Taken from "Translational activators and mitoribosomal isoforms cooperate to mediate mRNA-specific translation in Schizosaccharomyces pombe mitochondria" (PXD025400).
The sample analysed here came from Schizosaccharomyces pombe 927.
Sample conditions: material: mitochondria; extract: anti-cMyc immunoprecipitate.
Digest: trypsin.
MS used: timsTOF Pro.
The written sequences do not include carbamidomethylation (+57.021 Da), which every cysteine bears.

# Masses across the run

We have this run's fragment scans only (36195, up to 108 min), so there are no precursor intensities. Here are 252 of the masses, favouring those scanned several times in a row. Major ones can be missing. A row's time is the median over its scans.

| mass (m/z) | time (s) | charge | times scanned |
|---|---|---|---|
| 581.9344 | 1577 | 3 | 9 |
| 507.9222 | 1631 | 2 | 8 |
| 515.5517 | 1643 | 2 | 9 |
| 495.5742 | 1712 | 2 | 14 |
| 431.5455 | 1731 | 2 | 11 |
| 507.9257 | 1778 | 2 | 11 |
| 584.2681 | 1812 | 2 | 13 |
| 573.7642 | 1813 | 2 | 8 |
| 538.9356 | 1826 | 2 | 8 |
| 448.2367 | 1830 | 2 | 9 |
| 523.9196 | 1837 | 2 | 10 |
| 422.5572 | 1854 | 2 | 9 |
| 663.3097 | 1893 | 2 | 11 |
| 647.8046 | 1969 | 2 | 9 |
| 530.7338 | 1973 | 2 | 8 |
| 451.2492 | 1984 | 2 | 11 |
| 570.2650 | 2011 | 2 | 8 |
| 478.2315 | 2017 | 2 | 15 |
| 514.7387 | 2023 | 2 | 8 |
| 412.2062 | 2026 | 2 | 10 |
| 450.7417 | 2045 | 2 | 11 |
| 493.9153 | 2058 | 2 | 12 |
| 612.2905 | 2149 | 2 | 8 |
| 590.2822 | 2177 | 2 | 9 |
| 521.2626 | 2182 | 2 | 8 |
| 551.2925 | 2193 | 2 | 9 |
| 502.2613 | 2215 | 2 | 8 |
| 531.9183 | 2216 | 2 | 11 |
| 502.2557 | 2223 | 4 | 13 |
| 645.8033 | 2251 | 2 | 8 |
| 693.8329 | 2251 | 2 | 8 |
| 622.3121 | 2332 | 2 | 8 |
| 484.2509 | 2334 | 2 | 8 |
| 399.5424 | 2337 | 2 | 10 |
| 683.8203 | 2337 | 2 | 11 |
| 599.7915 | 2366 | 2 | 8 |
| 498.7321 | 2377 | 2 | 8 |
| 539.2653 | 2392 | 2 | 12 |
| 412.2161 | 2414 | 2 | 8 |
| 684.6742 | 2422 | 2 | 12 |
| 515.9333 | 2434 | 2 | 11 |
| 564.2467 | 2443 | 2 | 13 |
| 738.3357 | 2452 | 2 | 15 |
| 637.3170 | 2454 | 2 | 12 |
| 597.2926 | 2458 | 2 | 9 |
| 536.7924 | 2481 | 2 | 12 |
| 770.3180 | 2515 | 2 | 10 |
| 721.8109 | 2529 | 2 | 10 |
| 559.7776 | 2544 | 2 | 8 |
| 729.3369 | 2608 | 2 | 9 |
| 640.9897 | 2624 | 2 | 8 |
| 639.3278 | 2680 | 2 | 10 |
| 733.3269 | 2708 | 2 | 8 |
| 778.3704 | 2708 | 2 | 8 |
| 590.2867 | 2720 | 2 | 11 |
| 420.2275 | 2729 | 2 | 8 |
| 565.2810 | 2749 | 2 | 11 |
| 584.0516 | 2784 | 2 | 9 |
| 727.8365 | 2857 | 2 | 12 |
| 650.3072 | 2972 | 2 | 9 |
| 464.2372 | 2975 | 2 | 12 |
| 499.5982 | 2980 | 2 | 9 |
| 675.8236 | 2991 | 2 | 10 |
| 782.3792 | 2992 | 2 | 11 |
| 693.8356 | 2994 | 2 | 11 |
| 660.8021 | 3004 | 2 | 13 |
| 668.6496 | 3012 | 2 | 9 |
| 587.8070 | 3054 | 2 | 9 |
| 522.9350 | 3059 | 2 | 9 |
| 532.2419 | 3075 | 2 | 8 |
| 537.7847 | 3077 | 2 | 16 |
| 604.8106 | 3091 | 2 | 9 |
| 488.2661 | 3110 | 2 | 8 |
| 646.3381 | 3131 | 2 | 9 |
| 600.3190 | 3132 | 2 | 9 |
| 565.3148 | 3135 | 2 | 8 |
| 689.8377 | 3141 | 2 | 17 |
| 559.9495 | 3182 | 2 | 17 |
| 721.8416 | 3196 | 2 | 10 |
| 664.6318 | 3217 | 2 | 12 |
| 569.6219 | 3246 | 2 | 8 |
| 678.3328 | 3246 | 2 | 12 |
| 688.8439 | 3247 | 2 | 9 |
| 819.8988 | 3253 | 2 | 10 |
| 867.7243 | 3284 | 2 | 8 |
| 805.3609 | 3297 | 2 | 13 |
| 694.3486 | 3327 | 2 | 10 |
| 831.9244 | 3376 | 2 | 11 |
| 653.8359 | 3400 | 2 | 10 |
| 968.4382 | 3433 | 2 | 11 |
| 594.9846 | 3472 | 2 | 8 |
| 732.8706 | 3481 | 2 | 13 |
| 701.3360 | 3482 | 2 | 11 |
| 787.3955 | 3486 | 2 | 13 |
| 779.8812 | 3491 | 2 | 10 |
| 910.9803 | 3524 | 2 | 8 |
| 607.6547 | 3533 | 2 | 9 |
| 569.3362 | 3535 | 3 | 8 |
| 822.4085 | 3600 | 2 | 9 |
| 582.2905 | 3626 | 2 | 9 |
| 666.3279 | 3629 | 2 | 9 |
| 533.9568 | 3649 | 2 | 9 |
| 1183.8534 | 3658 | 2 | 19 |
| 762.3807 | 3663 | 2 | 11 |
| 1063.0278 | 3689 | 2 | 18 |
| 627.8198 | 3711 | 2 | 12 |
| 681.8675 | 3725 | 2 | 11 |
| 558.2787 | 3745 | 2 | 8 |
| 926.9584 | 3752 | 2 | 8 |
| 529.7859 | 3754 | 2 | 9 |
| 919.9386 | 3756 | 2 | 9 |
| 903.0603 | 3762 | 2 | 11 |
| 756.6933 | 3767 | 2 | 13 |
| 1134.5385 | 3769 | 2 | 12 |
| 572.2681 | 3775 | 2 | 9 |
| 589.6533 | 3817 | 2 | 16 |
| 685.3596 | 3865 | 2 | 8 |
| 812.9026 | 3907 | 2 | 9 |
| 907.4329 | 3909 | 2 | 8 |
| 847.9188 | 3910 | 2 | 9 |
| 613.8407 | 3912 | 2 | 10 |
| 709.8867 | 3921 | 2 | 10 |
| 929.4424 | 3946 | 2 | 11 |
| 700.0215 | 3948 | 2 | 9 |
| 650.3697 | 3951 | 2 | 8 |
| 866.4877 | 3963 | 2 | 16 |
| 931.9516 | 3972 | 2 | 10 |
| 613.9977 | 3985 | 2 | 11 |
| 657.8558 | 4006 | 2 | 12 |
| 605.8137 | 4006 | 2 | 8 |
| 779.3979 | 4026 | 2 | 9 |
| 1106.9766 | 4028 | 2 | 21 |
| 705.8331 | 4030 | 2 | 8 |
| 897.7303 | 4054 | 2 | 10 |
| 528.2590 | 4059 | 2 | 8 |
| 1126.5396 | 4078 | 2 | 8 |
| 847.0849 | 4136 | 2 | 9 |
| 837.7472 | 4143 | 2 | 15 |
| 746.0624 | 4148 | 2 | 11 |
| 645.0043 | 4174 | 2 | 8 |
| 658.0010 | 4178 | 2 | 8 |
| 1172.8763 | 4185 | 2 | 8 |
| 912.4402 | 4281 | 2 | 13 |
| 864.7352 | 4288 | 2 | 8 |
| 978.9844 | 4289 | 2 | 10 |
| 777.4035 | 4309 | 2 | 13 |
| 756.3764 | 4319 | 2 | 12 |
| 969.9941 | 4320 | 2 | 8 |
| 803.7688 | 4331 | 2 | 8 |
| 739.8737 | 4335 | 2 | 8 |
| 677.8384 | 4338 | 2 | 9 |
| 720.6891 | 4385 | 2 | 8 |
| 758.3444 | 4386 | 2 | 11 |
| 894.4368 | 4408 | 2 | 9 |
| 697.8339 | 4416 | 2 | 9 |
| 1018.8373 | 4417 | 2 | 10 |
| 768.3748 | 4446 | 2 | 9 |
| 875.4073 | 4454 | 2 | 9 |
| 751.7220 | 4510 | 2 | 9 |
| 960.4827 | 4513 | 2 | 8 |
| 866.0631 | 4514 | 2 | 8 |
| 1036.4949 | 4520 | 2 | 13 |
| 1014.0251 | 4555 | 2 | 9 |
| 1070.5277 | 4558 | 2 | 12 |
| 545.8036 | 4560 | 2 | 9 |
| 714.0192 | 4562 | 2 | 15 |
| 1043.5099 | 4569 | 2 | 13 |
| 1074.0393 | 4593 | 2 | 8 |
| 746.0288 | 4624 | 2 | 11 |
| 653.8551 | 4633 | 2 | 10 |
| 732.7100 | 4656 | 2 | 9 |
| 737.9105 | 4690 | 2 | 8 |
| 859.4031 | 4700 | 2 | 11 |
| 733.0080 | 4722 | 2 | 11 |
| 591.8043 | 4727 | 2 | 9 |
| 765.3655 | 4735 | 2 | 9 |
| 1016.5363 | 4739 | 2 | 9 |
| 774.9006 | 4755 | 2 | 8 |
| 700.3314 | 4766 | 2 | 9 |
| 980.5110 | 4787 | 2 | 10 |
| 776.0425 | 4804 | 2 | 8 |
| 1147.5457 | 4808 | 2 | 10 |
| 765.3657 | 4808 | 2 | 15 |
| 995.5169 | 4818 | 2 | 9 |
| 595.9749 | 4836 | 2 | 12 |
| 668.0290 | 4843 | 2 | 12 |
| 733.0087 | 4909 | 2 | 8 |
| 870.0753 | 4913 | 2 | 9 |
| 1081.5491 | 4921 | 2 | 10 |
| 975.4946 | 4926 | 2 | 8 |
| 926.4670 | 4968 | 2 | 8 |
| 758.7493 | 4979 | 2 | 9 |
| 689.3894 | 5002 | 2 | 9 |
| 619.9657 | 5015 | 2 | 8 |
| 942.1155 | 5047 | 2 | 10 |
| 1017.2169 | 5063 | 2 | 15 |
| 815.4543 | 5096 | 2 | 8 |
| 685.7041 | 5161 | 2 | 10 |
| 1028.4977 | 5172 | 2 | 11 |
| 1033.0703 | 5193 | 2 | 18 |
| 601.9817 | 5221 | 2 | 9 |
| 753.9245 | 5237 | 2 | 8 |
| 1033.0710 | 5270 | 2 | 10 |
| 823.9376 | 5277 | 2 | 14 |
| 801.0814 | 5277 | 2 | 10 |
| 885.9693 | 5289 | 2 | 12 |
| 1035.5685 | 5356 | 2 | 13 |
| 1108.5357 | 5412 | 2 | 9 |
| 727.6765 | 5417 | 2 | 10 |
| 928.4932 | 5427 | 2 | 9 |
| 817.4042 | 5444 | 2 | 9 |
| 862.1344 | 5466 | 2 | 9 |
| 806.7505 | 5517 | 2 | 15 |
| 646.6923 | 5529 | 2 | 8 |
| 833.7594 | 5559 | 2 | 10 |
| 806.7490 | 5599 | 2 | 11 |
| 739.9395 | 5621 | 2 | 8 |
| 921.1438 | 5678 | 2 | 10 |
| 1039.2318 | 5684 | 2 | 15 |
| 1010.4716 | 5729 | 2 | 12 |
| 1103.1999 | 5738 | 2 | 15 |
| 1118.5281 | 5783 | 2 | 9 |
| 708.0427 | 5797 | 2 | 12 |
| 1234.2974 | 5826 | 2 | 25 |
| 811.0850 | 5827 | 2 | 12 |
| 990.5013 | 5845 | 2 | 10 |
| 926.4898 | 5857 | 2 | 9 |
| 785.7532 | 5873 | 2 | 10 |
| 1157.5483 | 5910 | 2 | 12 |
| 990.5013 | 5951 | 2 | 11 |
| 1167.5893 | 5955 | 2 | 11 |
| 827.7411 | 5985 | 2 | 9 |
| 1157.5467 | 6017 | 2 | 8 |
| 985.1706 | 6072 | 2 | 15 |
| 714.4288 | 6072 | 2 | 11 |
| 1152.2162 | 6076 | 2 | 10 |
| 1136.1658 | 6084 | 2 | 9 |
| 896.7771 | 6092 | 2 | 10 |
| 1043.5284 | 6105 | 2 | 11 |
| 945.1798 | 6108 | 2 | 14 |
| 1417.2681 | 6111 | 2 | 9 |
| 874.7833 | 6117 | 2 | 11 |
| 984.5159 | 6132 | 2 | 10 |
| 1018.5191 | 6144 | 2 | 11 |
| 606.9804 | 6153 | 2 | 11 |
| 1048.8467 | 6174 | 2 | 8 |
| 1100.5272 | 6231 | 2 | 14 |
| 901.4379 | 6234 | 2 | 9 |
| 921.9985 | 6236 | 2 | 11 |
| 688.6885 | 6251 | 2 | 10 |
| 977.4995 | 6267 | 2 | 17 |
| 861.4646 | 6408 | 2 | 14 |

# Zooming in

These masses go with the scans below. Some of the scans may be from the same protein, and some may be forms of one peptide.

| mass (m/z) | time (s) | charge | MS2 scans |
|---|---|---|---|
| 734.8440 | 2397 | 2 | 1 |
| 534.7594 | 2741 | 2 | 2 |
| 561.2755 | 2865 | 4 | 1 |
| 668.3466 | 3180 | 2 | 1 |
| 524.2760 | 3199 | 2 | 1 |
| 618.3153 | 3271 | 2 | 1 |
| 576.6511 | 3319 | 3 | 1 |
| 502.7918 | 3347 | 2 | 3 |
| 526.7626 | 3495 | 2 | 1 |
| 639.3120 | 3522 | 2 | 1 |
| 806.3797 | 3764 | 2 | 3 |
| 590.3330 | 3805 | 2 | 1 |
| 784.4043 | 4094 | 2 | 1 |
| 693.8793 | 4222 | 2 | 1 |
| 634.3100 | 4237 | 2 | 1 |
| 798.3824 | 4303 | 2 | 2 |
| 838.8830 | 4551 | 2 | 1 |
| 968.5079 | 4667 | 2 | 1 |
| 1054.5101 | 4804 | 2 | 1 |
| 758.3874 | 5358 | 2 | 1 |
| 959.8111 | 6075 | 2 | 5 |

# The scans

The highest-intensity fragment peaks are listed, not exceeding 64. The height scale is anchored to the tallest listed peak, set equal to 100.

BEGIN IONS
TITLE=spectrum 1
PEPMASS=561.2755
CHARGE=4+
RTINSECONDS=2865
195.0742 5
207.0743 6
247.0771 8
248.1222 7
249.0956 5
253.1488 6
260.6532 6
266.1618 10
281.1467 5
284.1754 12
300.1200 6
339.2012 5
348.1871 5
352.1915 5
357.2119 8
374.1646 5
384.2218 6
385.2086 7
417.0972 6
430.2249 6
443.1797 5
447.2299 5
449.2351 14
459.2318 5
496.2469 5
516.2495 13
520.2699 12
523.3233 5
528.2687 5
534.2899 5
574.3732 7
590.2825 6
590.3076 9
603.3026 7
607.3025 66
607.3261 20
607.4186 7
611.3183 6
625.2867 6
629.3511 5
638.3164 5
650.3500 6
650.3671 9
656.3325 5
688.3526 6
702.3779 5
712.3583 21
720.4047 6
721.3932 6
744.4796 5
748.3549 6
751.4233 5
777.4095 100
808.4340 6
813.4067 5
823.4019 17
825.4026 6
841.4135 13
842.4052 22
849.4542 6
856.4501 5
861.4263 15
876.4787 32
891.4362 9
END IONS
Putative peptide: no reliable match
Several fragments fit a peptide of similar m/z: DMVGISATGSGK/2 at m/z 561.77, with 247.0771 is b2, 348.1871 is y4, 449.2351 is y5, 516.2495 is b5, 520.2699 is y6, 607.3025 is y7, 777.4095 is y9, 876.4787 is y10

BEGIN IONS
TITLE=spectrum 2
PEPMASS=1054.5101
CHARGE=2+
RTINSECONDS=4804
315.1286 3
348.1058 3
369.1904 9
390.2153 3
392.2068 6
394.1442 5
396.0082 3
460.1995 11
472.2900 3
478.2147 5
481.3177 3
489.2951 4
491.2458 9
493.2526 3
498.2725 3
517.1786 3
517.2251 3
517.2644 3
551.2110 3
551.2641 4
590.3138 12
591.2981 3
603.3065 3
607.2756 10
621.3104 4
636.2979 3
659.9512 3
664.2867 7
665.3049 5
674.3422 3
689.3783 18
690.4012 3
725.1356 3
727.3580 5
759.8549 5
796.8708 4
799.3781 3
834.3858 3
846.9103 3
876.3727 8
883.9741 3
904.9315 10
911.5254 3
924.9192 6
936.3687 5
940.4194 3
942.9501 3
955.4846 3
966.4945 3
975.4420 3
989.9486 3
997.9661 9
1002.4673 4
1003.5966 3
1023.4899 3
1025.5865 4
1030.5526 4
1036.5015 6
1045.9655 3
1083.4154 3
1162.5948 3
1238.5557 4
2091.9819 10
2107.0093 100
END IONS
Putative peptide: IWCFGPDTTGANVVVDQTK
Confidence: 99%
From: Elongation factor 2 (eft201, O14460)
Fragment assignments: 491.2458 is y4, 590.3138 is y5 +V, 689.3783 is y6 +V, 1030.5526 is y10, 674.3422 is y13 2+ +DTT, 904.9315 is y17 2+, 997.9661 is y18 2+ +W, 460.1995 is b3 +IWC, 607.2756 is b4 +F, 664.2867 is b5 +G, 876.3727 is b7 +PD, 636.2979 is a5, 551.2110 is internal-WCFG

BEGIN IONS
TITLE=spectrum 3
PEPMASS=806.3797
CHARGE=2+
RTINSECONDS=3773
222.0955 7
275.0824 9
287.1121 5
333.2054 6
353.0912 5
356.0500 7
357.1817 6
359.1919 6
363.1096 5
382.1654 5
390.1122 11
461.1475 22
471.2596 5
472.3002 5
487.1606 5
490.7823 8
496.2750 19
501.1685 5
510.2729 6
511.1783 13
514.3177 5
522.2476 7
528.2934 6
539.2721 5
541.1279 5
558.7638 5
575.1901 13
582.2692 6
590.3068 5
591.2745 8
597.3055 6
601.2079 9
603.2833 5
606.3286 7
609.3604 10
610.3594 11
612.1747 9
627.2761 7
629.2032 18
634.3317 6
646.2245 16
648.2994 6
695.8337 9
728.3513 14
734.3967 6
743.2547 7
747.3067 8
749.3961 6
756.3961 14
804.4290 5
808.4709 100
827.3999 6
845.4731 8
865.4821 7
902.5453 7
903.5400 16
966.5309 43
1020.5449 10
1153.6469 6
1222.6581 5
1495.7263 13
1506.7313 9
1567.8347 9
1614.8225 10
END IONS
Putative peptide: NCDANAPLM(+15.99)IYVSK
Confidence: 99%
From: Elongation factor 2 (eft201, O14460)
Fragment assignments: 496.2750 is y4, 609.3604 is y5 +I, 756.3961 is y6 +M(+15.99), 966.5309 is y8 +PL, 1222.6581 is y11 +ANA, 275.0824 is b2 +NC, 390.1122 is b3 +D, 461.1475 is b4 +A, 575.1901 is b5 +N, 646.2245 is b6 +A, 1020.5449 is y9-NH3, 629.2032 is b6-NH3, 634.3317 is internal-PLM(+15.99)IY

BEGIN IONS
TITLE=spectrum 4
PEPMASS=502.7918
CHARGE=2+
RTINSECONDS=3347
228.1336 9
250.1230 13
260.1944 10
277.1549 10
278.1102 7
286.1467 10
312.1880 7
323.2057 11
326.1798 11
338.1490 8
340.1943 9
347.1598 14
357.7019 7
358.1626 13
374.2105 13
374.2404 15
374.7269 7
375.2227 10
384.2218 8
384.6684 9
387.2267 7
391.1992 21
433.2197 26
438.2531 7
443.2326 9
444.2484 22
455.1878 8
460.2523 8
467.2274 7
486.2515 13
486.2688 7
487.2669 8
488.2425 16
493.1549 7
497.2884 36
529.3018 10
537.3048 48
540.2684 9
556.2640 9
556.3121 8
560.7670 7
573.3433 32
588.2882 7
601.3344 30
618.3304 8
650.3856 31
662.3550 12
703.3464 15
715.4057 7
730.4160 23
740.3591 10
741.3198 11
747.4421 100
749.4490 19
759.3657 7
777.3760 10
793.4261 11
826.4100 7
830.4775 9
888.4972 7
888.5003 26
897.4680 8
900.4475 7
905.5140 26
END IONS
Putative peptide: VGTPLYNIK
Confidence: 99%
From: Elongation factor 2 (eft201, O14460)
Fragment assignments: 260.1944 is y2 +IK, 374.2404 is y3 +N, 537.3048 is y4 +Y, 650.3856 is y5 +L, 747.4421 is y6 +P, 905.5140 is y8 +GT, 730.4160 is y6-NH3, 830.4775 is y7-H2O, 444.2484 is y8-H2O 2+, 374.2105 is internal-PLY, 391.1992 is internal-LYN, 601.3344 is internal-PLYNI

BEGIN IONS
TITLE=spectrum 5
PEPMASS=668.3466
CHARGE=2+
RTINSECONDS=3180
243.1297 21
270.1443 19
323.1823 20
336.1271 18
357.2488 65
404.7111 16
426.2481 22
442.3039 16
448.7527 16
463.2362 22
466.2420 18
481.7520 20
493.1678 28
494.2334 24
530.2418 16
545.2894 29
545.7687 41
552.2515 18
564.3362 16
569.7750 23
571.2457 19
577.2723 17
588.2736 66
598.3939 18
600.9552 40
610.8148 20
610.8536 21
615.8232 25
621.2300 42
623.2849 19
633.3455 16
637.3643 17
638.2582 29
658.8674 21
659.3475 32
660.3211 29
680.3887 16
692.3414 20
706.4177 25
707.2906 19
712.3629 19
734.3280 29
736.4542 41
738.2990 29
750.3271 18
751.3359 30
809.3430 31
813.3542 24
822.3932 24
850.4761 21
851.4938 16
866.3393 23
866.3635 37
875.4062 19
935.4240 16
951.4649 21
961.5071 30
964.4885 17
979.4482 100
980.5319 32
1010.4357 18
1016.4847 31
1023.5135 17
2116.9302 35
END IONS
Putative peptide: DLQEDHAGIPLK
Confidence: 90%
From: Elongation factor 2 (eft201, O14460)
Fragment assignments: 357.2488 is y3 +PLK, 598.3939 is y6 +AGI, 850.4761 is y8 +DH, 738.2990 is b6, 809.3430 is b7 +A, 866.3635 is b8 +G, 979.4482 is b9 +I, 961.5071 is y9-H2O, 481.7520 is y9-NH3 2+, 545.2894 is y10-H2O 2+, 530.2418 is b10-NH3 2+, 659.3475 is precursor-H2O 2+

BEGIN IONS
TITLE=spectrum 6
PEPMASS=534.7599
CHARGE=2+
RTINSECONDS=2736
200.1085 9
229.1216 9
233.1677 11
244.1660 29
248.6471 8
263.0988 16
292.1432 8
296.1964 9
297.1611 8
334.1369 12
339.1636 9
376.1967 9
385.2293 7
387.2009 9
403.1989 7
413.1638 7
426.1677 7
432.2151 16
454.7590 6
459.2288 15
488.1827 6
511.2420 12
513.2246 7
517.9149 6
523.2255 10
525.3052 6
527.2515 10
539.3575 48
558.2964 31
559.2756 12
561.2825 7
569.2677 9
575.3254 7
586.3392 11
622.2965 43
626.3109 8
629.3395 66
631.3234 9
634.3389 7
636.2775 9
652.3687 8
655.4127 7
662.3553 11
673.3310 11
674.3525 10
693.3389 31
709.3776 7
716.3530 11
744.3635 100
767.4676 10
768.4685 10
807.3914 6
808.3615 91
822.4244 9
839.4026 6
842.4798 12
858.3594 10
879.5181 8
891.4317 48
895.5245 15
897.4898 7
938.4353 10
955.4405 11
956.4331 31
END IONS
Putative peptide: IFDAVM(+15.99)NSR
Confidence: 99%
From: Elongation factor 2 (eft201, O14460)
Fragment assignments: 376.1967 is y3 +NSR, 523.2255 is y4 +M(+15.99), 622.2965 is y5 +V, 808.3615 is y7 +DA, 955.4405 is y8 +F, 693.3389 is b6, 629.3395 is y6-CH4SO, 744.3635 is y7-CH4SO, 891.4317 is y8-CH4SO, 233.1677 is a2

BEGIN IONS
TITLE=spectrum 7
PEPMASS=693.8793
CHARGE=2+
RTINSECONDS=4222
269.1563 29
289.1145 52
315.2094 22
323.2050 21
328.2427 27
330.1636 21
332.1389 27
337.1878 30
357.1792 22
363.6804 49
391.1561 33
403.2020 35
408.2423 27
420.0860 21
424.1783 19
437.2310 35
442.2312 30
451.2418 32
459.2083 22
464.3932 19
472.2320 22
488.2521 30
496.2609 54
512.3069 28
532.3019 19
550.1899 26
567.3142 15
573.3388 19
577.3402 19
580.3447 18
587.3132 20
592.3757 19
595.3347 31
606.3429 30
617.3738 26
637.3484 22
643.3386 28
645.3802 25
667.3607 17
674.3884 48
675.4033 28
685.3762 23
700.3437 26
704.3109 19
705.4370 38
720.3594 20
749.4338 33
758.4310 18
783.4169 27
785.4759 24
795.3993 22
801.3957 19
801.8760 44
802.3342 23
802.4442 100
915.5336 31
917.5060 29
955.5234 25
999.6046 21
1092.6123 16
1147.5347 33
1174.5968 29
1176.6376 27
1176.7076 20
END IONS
Putative peptide: VLGSDIQGTILDR
Confidence: 90%
From: Uncharacterized WD repeat-containing protein C12G12.01c (SPAC12G12.01c, Q09866)
Fragment assignments: 617.3738 is y5, 674.3884 is y6 +G, 802.4442 is y7 +Q, 915.5336 is y8 +I, 1174.5968 is y11 +GSD, 472.2320 is b5, 567.3142 is b6-H2O, 685.3762 is precursor-NH3 2+

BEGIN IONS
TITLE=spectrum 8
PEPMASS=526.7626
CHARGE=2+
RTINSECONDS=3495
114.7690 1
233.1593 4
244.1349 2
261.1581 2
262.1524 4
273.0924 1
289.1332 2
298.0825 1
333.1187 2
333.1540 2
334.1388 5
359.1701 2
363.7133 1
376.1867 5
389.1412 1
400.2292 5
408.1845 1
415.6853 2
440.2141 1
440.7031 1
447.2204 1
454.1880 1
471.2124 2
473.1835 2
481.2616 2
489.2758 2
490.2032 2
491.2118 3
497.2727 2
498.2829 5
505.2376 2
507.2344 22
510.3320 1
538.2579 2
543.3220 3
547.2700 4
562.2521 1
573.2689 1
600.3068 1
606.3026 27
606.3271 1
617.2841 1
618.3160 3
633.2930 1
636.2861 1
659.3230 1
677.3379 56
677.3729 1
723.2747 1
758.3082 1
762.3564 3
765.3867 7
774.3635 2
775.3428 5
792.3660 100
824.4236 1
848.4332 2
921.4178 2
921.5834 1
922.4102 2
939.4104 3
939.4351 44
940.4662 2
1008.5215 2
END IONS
Against scan 6, this peptide measures about 15.99 Da lighter. Moved by the same mass: that scan's b6 to 677.3379, y4 to 507.2344, y5 to 606.3026, y7 to 792.3660, y8 to 939.4351.
Putative peptide: IFDAVMNSR
Confidence: 99%
From: Elongation factor 2 (eft201, O14460)
Fragment assignments: 262.1524 is y2 +SR, 507.2344 is y4 +MN, 606.3026 is y5 +V, 792.3660 is y7 +DA, 939.4351 is y8 +F, 261.1581 is b2 +IF, 376.1867 is b3 +D, 447.2204 is b4 +A, 677.3379 is b6 +VM, 359.1701 is y3-NH3, 490.2032 is y4-NH3, 775.3428 is y7-NH3, 921.4178 is y8-H2O, 922.4102 is y8-NH3, 659.3230 is b6-H2O, 334.1388 is internal-FDA

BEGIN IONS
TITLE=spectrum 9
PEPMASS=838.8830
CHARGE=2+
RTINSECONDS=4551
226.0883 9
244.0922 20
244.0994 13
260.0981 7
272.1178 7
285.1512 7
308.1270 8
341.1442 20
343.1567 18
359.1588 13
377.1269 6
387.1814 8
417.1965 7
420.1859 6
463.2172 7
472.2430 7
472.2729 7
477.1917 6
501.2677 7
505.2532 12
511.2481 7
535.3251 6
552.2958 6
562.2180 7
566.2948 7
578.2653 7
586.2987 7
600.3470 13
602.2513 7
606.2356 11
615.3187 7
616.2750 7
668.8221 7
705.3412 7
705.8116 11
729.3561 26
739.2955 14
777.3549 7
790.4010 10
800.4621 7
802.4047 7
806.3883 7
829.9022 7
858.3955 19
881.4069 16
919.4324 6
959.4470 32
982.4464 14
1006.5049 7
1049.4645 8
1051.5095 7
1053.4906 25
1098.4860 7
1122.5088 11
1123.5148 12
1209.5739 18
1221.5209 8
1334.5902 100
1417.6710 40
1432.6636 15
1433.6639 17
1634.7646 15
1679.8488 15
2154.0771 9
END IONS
Putative peptide: ENVPDYTEYYDRL
Confidence: 90%
From: Elongation factor 2 (eft201, O14460)
Fragment assignments: 566.2948 is y4, 729.3561 is y5 +Y, 858.3955 is y6 +E, 959.4470 is y7 +T, 1122.5088 is y8 +Y, 1334.5902 is y10 +PD, 1433.6639 is y11 +V, 244.0922 is b2 +EN, 343.1567 is b3 +V, 606.2356 is internal-PDYTE, 1123.5148 is y8 13C

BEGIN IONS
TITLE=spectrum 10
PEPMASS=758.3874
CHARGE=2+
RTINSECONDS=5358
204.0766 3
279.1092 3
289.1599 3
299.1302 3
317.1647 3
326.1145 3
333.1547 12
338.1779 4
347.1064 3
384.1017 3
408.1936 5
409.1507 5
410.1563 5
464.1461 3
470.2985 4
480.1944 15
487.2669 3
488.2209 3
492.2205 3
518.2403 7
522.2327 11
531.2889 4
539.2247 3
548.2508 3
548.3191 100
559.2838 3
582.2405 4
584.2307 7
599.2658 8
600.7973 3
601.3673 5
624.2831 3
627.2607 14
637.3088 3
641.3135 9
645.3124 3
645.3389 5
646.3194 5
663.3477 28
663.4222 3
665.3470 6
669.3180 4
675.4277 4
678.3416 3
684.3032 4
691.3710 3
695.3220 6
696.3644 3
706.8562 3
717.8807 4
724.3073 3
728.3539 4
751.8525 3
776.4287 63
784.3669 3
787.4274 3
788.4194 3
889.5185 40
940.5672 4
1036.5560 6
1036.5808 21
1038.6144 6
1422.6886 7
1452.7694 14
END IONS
Putative peptide: AFNM(+15.99)FILDPIYR
Confidence: 99%
From: Elongation factor 2 (eft201, O14460)
Fragment assignments: 338.1779 is y2 +YR, 548.3191 is y4 +PI, 663.3477 is y5 +D, 776.4287 is y6 +L, 889.5185 is y7 +I, 1036.5808 is y8 +F, 333.1547 is b3 +AFN, 480.1944 is b4 +M(+15.99), 627.2607 is b5 +F, 531.2889 is y4-NH3, 645.3389 is y5-H2O, 646.3194 is y5-NH3, 599.2658 is a5, 408.1936 is internal-M(+15.99)FI, 409.1507 is internal-FNM(+15.99)

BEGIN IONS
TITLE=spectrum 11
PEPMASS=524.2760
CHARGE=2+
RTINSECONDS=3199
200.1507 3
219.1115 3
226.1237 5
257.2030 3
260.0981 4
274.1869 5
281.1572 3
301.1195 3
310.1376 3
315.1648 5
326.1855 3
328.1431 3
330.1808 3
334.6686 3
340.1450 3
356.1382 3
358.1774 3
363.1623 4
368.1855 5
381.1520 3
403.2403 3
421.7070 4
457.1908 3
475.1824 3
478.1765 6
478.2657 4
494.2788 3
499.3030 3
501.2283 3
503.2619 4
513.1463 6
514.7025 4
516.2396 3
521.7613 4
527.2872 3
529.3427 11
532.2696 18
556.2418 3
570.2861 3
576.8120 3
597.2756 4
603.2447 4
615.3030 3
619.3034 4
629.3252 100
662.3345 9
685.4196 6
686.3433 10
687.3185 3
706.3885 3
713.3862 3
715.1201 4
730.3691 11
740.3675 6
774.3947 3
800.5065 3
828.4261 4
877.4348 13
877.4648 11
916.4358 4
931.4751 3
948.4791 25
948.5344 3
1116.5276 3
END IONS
Putative peptide: VAFTPEEVR
Confidence: 99%
From: Elongation factor 2 (eft201, O14460)
Fragment assignments: 274.1869 is y2 +VR, 532.2696 is y4 +EE, 629.3252 is y5 +P, 315.1648 is y5 2+, 730.3691 is y6 +T, 877.4348 is y7 +F, 948.4791 is y8 +A, 219.1115 is internal-AF, 457.1908 is internal-TPEE

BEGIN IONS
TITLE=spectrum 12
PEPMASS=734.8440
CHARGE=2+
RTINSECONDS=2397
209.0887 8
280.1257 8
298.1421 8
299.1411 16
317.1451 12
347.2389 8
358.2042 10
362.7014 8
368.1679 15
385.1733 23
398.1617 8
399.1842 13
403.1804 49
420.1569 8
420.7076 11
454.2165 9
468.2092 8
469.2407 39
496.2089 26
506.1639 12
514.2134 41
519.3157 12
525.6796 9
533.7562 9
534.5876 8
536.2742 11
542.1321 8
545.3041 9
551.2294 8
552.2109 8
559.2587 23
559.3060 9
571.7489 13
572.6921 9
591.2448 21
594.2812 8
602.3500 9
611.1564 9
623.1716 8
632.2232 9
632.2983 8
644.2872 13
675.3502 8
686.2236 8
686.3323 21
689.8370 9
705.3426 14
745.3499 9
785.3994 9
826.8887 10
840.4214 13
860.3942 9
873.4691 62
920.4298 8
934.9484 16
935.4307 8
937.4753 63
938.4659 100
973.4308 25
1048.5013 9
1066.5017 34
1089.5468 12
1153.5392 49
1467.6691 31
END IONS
Putative peptide: ESVSEPSSM(+15.99)TALSK
Confidence: 90%
From: Elongation factor 2 (eft201, O14460)
Fragment assignments: 519.3157 is y5, 840.4214 is y8 +SSM(+15.99), 420.7076 is y8 2+, 937.4753 is y9 +P, 469.2407 is y9 2+, 1066.5017 is y10 +E, 533.7562 is y10 2+, 1153.5392 is y11 +S, 403.1804 is b4, 602.3500 is y6-CH4SO, 873.4691 is y9-CH4SO, 920.4298 is y9-NH3, 1048.5013 is y10-H2O, 1089.5468 is y11-CH4SO, 298.1421 is b3-H2O, 385.1733 is b4-H2O, 514.2134 is b5-H2O, 591.2448 is internal-PSSM(+15.99)TA

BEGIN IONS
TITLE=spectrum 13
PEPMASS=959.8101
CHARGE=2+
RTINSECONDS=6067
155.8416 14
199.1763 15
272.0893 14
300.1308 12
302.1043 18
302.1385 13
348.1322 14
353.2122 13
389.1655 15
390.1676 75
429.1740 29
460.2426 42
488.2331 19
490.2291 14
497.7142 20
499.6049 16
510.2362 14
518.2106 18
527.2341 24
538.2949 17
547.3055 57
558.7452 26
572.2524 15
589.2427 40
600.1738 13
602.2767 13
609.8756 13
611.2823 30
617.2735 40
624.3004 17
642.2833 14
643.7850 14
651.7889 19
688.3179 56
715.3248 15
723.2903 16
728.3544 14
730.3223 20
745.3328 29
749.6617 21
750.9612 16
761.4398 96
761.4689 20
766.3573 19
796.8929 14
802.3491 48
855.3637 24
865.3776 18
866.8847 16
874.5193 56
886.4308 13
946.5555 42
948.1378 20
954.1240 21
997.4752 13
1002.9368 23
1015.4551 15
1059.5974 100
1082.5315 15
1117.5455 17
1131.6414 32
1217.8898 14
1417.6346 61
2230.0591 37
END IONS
Putative peptide: not identified

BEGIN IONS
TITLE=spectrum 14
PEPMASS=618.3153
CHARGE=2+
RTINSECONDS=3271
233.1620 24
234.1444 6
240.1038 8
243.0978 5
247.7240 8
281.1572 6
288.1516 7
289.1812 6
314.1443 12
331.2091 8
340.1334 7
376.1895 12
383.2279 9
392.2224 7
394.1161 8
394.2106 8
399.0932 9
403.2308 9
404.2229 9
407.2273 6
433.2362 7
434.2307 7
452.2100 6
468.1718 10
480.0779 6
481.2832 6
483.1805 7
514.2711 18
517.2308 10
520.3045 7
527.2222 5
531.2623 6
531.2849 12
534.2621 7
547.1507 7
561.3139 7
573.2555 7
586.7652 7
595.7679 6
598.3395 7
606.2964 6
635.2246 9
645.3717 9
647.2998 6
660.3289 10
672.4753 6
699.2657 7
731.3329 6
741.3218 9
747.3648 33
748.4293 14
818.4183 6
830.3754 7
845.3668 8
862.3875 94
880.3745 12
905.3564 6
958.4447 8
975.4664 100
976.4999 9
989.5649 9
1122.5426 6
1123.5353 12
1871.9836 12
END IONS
Putative peptide: LFLDSEQNAAK
Confidence: 99%
From: CRAL-TRIO domain-containing protein C365.01 (SPBC365.01, Q9UUC2)
Fragment assignments: 403.2308 is y4, 531.2849 is y5 +Q, 660.3289 is y6 +E, 747.3648 is y7 +S, 862.3875 is y8 +D, 975.4664 is y9 +L, 1122.5426 is y10 +F, 514.2711 is y5-NH3, 845.3668 is y8-NH3, 958.4447 is y9-NH3, 233.1620 is a2, 314.1443 is internal-QNA

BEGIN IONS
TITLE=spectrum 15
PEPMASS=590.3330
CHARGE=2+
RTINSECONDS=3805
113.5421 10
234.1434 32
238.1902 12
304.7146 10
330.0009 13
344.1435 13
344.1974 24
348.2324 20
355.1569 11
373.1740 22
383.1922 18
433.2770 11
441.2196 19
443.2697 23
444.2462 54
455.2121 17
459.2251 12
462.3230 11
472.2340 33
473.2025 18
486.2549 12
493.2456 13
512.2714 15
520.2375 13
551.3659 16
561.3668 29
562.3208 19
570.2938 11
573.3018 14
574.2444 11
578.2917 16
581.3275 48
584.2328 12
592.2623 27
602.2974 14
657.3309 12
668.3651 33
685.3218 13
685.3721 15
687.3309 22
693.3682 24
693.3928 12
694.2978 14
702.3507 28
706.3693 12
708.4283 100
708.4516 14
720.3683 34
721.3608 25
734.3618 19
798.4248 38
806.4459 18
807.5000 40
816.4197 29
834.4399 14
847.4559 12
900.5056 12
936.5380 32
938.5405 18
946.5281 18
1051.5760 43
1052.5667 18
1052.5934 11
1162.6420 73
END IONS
Putative peptide: KDEVFTLLSK
Confidence: 99%
From: Elongation factor 2 (eft201, O14460)
Fragment assignments: 234.1434 is y2 +SK, 561.3668 is y5 +TLL, 708.4283 is y6 +F, 807.5000 is y7 +V, 936.5380 is y8 +E, 1051.5760 is y9 +D, 373.1740 is b3 +KDE, 472.2340 is b4 +V, 720.3683 is b6 +FT, 946.5281 is b8 +LL, 355.1569 is b3-H2O, 455.2121 is b4-NH3, 702.3507 is b6-H2O, 816.4197 is b7-NH3, 444.2462 is a4, 581.3275 is precursor-H2O 2+, 344.1435 is internal-DEV

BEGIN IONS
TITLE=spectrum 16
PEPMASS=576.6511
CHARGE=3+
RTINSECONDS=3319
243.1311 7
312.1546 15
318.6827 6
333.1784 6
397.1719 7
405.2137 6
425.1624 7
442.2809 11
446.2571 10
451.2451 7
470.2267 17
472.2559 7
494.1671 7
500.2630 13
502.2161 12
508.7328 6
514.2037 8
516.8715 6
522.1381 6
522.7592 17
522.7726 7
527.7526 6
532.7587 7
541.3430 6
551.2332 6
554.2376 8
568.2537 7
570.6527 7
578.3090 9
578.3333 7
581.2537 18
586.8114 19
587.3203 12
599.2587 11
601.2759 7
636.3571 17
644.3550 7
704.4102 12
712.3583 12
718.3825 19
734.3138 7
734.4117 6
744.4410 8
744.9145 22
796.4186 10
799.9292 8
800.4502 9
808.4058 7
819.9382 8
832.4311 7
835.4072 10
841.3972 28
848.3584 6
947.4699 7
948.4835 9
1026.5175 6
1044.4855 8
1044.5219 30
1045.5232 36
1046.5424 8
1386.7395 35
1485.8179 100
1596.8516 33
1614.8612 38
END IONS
Putative peptide: LEVTIKPDEKELEGK
Confidence: 99%
From: Elongation factor 2 (eft201, O14460)
Fragment assignments: 333.1784 is y3 +EGK, 446.2571 is y4 +L, 832.4311 is y7 +EKE, 947.4699 is y8 +D, 1044.5219 is y9 +P, 522.7592 is y9 2+, 586.8114 is y10 2+ +K, 1386.7395 is y12 +TI, 1485.8179 is y13 +V, 1614.8612 is y14 +E, 243.1311 is b2 +LE, 1026.5175 is y9-H2O, 578.3090 is y10-NH3 2+, 734.4117 is y13-H2O 2+, 1596.8516 is y14-H2O, 570.6527 is precursor-H2O 3+, 470.2267 is internal-KPDE, 502.2161 is internal-DEKE, 1045.5232 is y9 13C

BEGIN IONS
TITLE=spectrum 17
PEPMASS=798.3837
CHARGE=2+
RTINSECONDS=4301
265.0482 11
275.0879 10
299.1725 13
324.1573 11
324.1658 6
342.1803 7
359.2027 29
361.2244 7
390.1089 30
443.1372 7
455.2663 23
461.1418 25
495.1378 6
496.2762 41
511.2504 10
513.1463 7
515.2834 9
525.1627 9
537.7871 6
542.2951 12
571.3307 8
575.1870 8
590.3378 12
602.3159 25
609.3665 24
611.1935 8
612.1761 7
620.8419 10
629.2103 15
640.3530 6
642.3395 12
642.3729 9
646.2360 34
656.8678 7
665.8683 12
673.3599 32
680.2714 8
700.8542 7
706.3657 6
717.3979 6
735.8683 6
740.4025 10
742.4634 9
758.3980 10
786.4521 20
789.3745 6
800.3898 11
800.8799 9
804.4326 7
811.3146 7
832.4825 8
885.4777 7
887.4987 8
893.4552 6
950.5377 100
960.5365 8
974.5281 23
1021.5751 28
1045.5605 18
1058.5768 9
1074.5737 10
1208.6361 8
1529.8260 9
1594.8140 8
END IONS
Against scan 3, the neutral mass is about 15.99 Da lighter. The peaks in common include scan 3's b3, b4, b5, y4 and y5. Moved by the same mass: scan 3's y6 to 740.4025, y8 to 950.5377.
Putative peptide: NCDANAPLMIYVSK
Confidence: 99%
From: Elongation factor 2 (eft201, O14460)
Fragment assignments: 496.2762 is y4, 609.3665 is y5 +I, 740.4025 is y6 +M, 950.5377 is y8 +PL, 1021.5751 is y9 +A, 390.1089 is b3 +NCD, 461.1418 is b4 +A, 575.1870 is b5 +N, 443.1372 is b4-H2O, 789.3745 is precursor-H2O 2+, 455.2663 is internal-PLMI, 717.3979 is internal-PLMIYV

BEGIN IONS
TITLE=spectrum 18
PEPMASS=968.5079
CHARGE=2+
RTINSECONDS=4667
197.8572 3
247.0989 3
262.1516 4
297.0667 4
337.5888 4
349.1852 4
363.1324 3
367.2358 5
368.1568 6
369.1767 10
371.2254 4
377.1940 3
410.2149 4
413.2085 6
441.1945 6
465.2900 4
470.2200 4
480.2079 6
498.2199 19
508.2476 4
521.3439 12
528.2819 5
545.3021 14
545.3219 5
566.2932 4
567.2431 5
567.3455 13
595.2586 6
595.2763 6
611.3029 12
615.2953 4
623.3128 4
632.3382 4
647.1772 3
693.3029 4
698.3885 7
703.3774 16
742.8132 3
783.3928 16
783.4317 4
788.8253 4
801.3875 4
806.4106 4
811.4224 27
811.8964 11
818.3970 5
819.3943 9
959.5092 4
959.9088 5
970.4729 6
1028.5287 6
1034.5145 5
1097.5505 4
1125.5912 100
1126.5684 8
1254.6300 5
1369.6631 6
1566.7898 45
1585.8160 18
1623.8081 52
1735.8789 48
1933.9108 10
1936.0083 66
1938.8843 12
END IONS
Putative peptide: SIIGPVDEPPLDASPVSSR
Confidence: 99%
From: Eukaryotic translation initiation factor 3 subunit G (tif35, P78795)
Fragment assignments: 262.1516 is y2 +SR, 349.1852 is y3 +S, 545.3021 is y5 +PV, 632.3382 is y6 +S, 703.3774 is y7 +A, 818.3970 is y8 +D, 1028.5287 is y10 +PL, 1125.5912 is y11 +P, 1254.6300 is y12 +E, 1369.6631 is y13 +D, 783.3928 is y15 2+ +PV, 811.8964 is y16 2+ +G, 1735.8789 is y17 +I, 371.2254 is b4, 567.3455 is b6 +PV, 811.4224 is b8 +DE, 528.2819 is y5-NH3, 801.3875 is y8-NH3, 959.5092 is precursor-H2O 2+, 1936.0083 is precursor, 367.2358 is internal-IGPV, 369.1767 is internal-GPVD, 441.1945 is internal-PVDE

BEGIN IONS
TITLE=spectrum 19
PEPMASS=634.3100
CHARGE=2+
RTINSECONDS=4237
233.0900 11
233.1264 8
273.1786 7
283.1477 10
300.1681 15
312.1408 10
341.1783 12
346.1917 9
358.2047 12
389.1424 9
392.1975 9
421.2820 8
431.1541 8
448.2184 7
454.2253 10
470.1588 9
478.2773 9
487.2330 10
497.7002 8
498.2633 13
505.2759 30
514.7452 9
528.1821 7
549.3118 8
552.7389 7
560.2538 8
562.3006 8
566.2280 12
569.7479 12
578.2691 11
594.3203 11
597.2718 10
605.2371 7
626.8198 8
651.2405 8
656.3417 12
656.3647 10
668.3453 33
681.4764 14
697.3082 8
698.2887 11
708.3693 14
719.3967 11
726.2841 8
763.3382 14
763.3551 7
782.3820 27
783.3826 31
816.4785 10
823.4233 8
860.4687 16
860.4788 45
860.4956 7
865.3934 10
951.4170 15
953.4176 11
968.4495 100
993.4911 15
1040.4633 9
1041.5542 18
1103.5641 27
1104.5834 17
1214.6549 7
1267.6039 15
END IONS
Putative peptide: LWGENYFNPK
Confidence: 99%
From: Elongation factor 2 (eft201, O14460)
Fragment assignments: 358.2047 is y3 +NPK, 505.2759 is y4 +F, 668.3453 is y5 +Y, 782.3820 is y6 +N, 968.4495 is y8 +GE, 300.1681 is b2 +LW, 763.3382 is b6, 341.1783 is y3-NH3, 951.4170 is y8-NH3, 1267.6039 is precursor

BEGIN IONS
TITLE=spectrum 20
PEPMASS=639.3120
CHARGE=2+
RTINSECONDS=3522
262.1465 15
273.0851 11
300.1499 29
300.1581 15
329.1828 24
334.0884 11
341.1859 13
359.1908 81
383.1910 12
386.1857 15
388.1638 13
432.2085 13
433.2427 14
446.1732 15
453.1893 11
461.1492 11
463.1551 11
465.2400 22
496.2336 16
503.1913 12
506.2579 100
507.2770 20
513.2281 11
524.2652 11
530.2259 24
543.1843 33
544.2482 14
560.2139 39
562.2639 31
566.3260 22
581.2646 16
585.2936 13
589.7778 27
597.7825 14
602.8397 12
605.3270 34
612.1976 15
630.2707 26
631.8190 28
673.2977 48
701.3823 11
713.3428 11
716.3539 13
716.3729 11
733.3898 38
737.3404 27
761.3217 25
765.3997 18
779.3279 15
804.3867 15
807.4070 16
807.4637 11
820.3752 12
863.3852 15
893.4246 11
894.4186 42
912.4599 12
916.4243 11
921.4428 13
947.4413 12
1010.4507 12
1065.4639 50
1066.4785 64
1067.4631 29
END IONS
Putative peptide: VLGDCQVFPDK
Confidence: 99%
From: Elongation factor 2 (eft201, O14460)
Fragment assignments: 359.1908 is y3 +PDK, 506.2579 is y4 +F, 605.3270 is y5 +V, 733.3898 is y6 +Q, 893.4246 is y7 +C, 1065.4639 is y9 +GD, 589.7778 is y10 2+ +L, 673.2977 is b6, 341.1859 is y3-H2O, 716.3539 is y6-NH3, 581.2646 is y10-NH3 2+, 388.1638 is internal-CQV, 503.1913 is internal-DCQV

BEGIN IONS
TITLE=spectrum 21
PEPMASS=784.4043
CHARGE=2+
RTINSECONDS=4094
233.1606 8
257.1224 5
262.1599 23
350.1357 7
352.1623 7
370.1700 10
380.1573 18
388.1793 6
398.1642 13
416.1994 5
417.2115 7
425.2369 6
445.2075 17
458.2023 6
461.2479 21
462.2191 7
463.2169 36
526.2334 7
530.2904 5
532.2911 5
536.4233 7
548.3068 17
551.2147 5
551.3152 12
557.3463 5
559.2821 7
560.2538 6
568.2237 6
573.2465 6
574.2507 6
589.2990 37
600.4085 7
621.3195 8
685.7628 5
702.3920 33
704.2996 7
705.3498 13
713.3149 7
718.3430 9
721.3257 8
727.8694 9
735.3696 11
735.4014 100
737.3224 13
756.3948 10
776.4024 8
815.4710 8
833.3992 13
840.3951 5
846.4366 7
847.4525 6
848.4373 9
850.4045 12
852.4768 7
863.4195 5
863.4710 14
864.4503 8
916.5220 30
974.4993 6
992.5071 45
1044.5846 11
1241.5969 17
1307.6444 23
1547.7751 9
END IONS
Putative peptide: LFSDIEQPSYIQK
Confidence: 99%
From: CRAL-TRIO domain-containing protein C365.01 (SPBC365.01, Q9UUC2)
Fragment assignments: 551.3152 is y4, 735.4014 is y6 +PS, 863.4710 is y7 +Q, 992.5071 is y8 +E, 1307.6444 is y11 +SDI, 727.8694 is y12 2+ +F, 463.2169 is b4, 705.3498 is b6 +IE, 833.3992 is b7 +Q, 621.3195 is y5-NH3, 846.4366 is y7-NH3, 974.4993 is y8-H2O, 445.2075 is b4-H2O, 233.1606 is a2, 350.1357 is internal-FSD, 589.2990 is internal-PSYIQ

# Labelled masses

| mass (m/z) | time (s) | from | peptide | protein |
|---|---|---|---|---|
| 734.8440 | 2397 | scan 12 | ESVSEPSSM(+15.99)TALSK | eft201 |
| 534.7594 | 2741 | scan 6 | IFDAVM(+15.99)NSR | eft201 |
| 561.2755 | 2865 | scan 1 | unassigned | - |
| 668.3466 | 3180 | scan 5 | DLQEDHAGIPLK | eft201 |
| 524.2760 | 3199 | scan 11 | VAFTPEEVR | eft201 |
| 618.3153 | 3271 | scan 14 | LFLDSEQNAAK | SPBC365.01 |
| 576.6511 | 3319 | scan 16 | LEVTIKPDEKELEGK | eft201 |
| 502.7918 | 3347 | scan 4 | VGTPLYNIK | eft201 |
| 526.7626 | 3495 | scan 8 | IFDAVMNSR | eft201 |
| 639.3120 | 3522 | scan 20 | VLGDCQVFPDK | eft201 |
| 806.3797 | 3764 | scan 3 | NCDANAPLM(+15.99)IYVSK | eft201 |
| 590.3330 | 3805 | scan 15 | KDEVFTLLSK | eft201 |
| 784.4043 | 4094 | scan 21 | LFSDIEQPSYIQK | SPBC365.01 |
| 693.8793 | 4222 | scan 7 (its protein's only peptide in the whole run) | VLGSDIQGTILDR | SPAC12G12.01c (rests on one peptide) |
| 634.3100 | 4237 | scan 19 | LWGENYFNPK | eft201 |
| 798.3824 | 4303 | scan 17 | NCDANAPLMIYVSK | eft201 |
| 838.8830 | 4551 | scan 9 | ENVPDYTEYYDRL | eft201 |
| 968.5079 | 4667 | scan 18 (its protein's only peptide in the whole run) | SIIGPVDEPPLDASPVSSR | tif35 (rests on one peptide) |
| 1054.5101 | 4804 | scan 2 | IWCFGPDTTGANVVVDQTK | eft201 |
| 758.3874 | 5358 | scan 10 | AFNM(+15.99)FILDPIYR | eft201 |
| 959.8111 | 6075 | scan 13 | unassigned | - |

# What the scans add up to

- Scans 2, 3, 4, 5, 6, 8, 9, 10, 11, 12, 15, 16, 17, 19 and 20: 13 peptides of Elongation factor 2 (eft201, O14460). These scans cover residues 2-10, 196-206, 244-253, 272-317, 371-384, 544-555, 565-578, 633-651, 761-769 and 830-842 of its 842 residues.
- Scans 14 and 21: 2 peptides of CRAL-TRIO domain-containing protein C365.01 (SPBC365.01, Q9UUC2). These scans cover residues 19-31 and 151-161 of its 355 residues.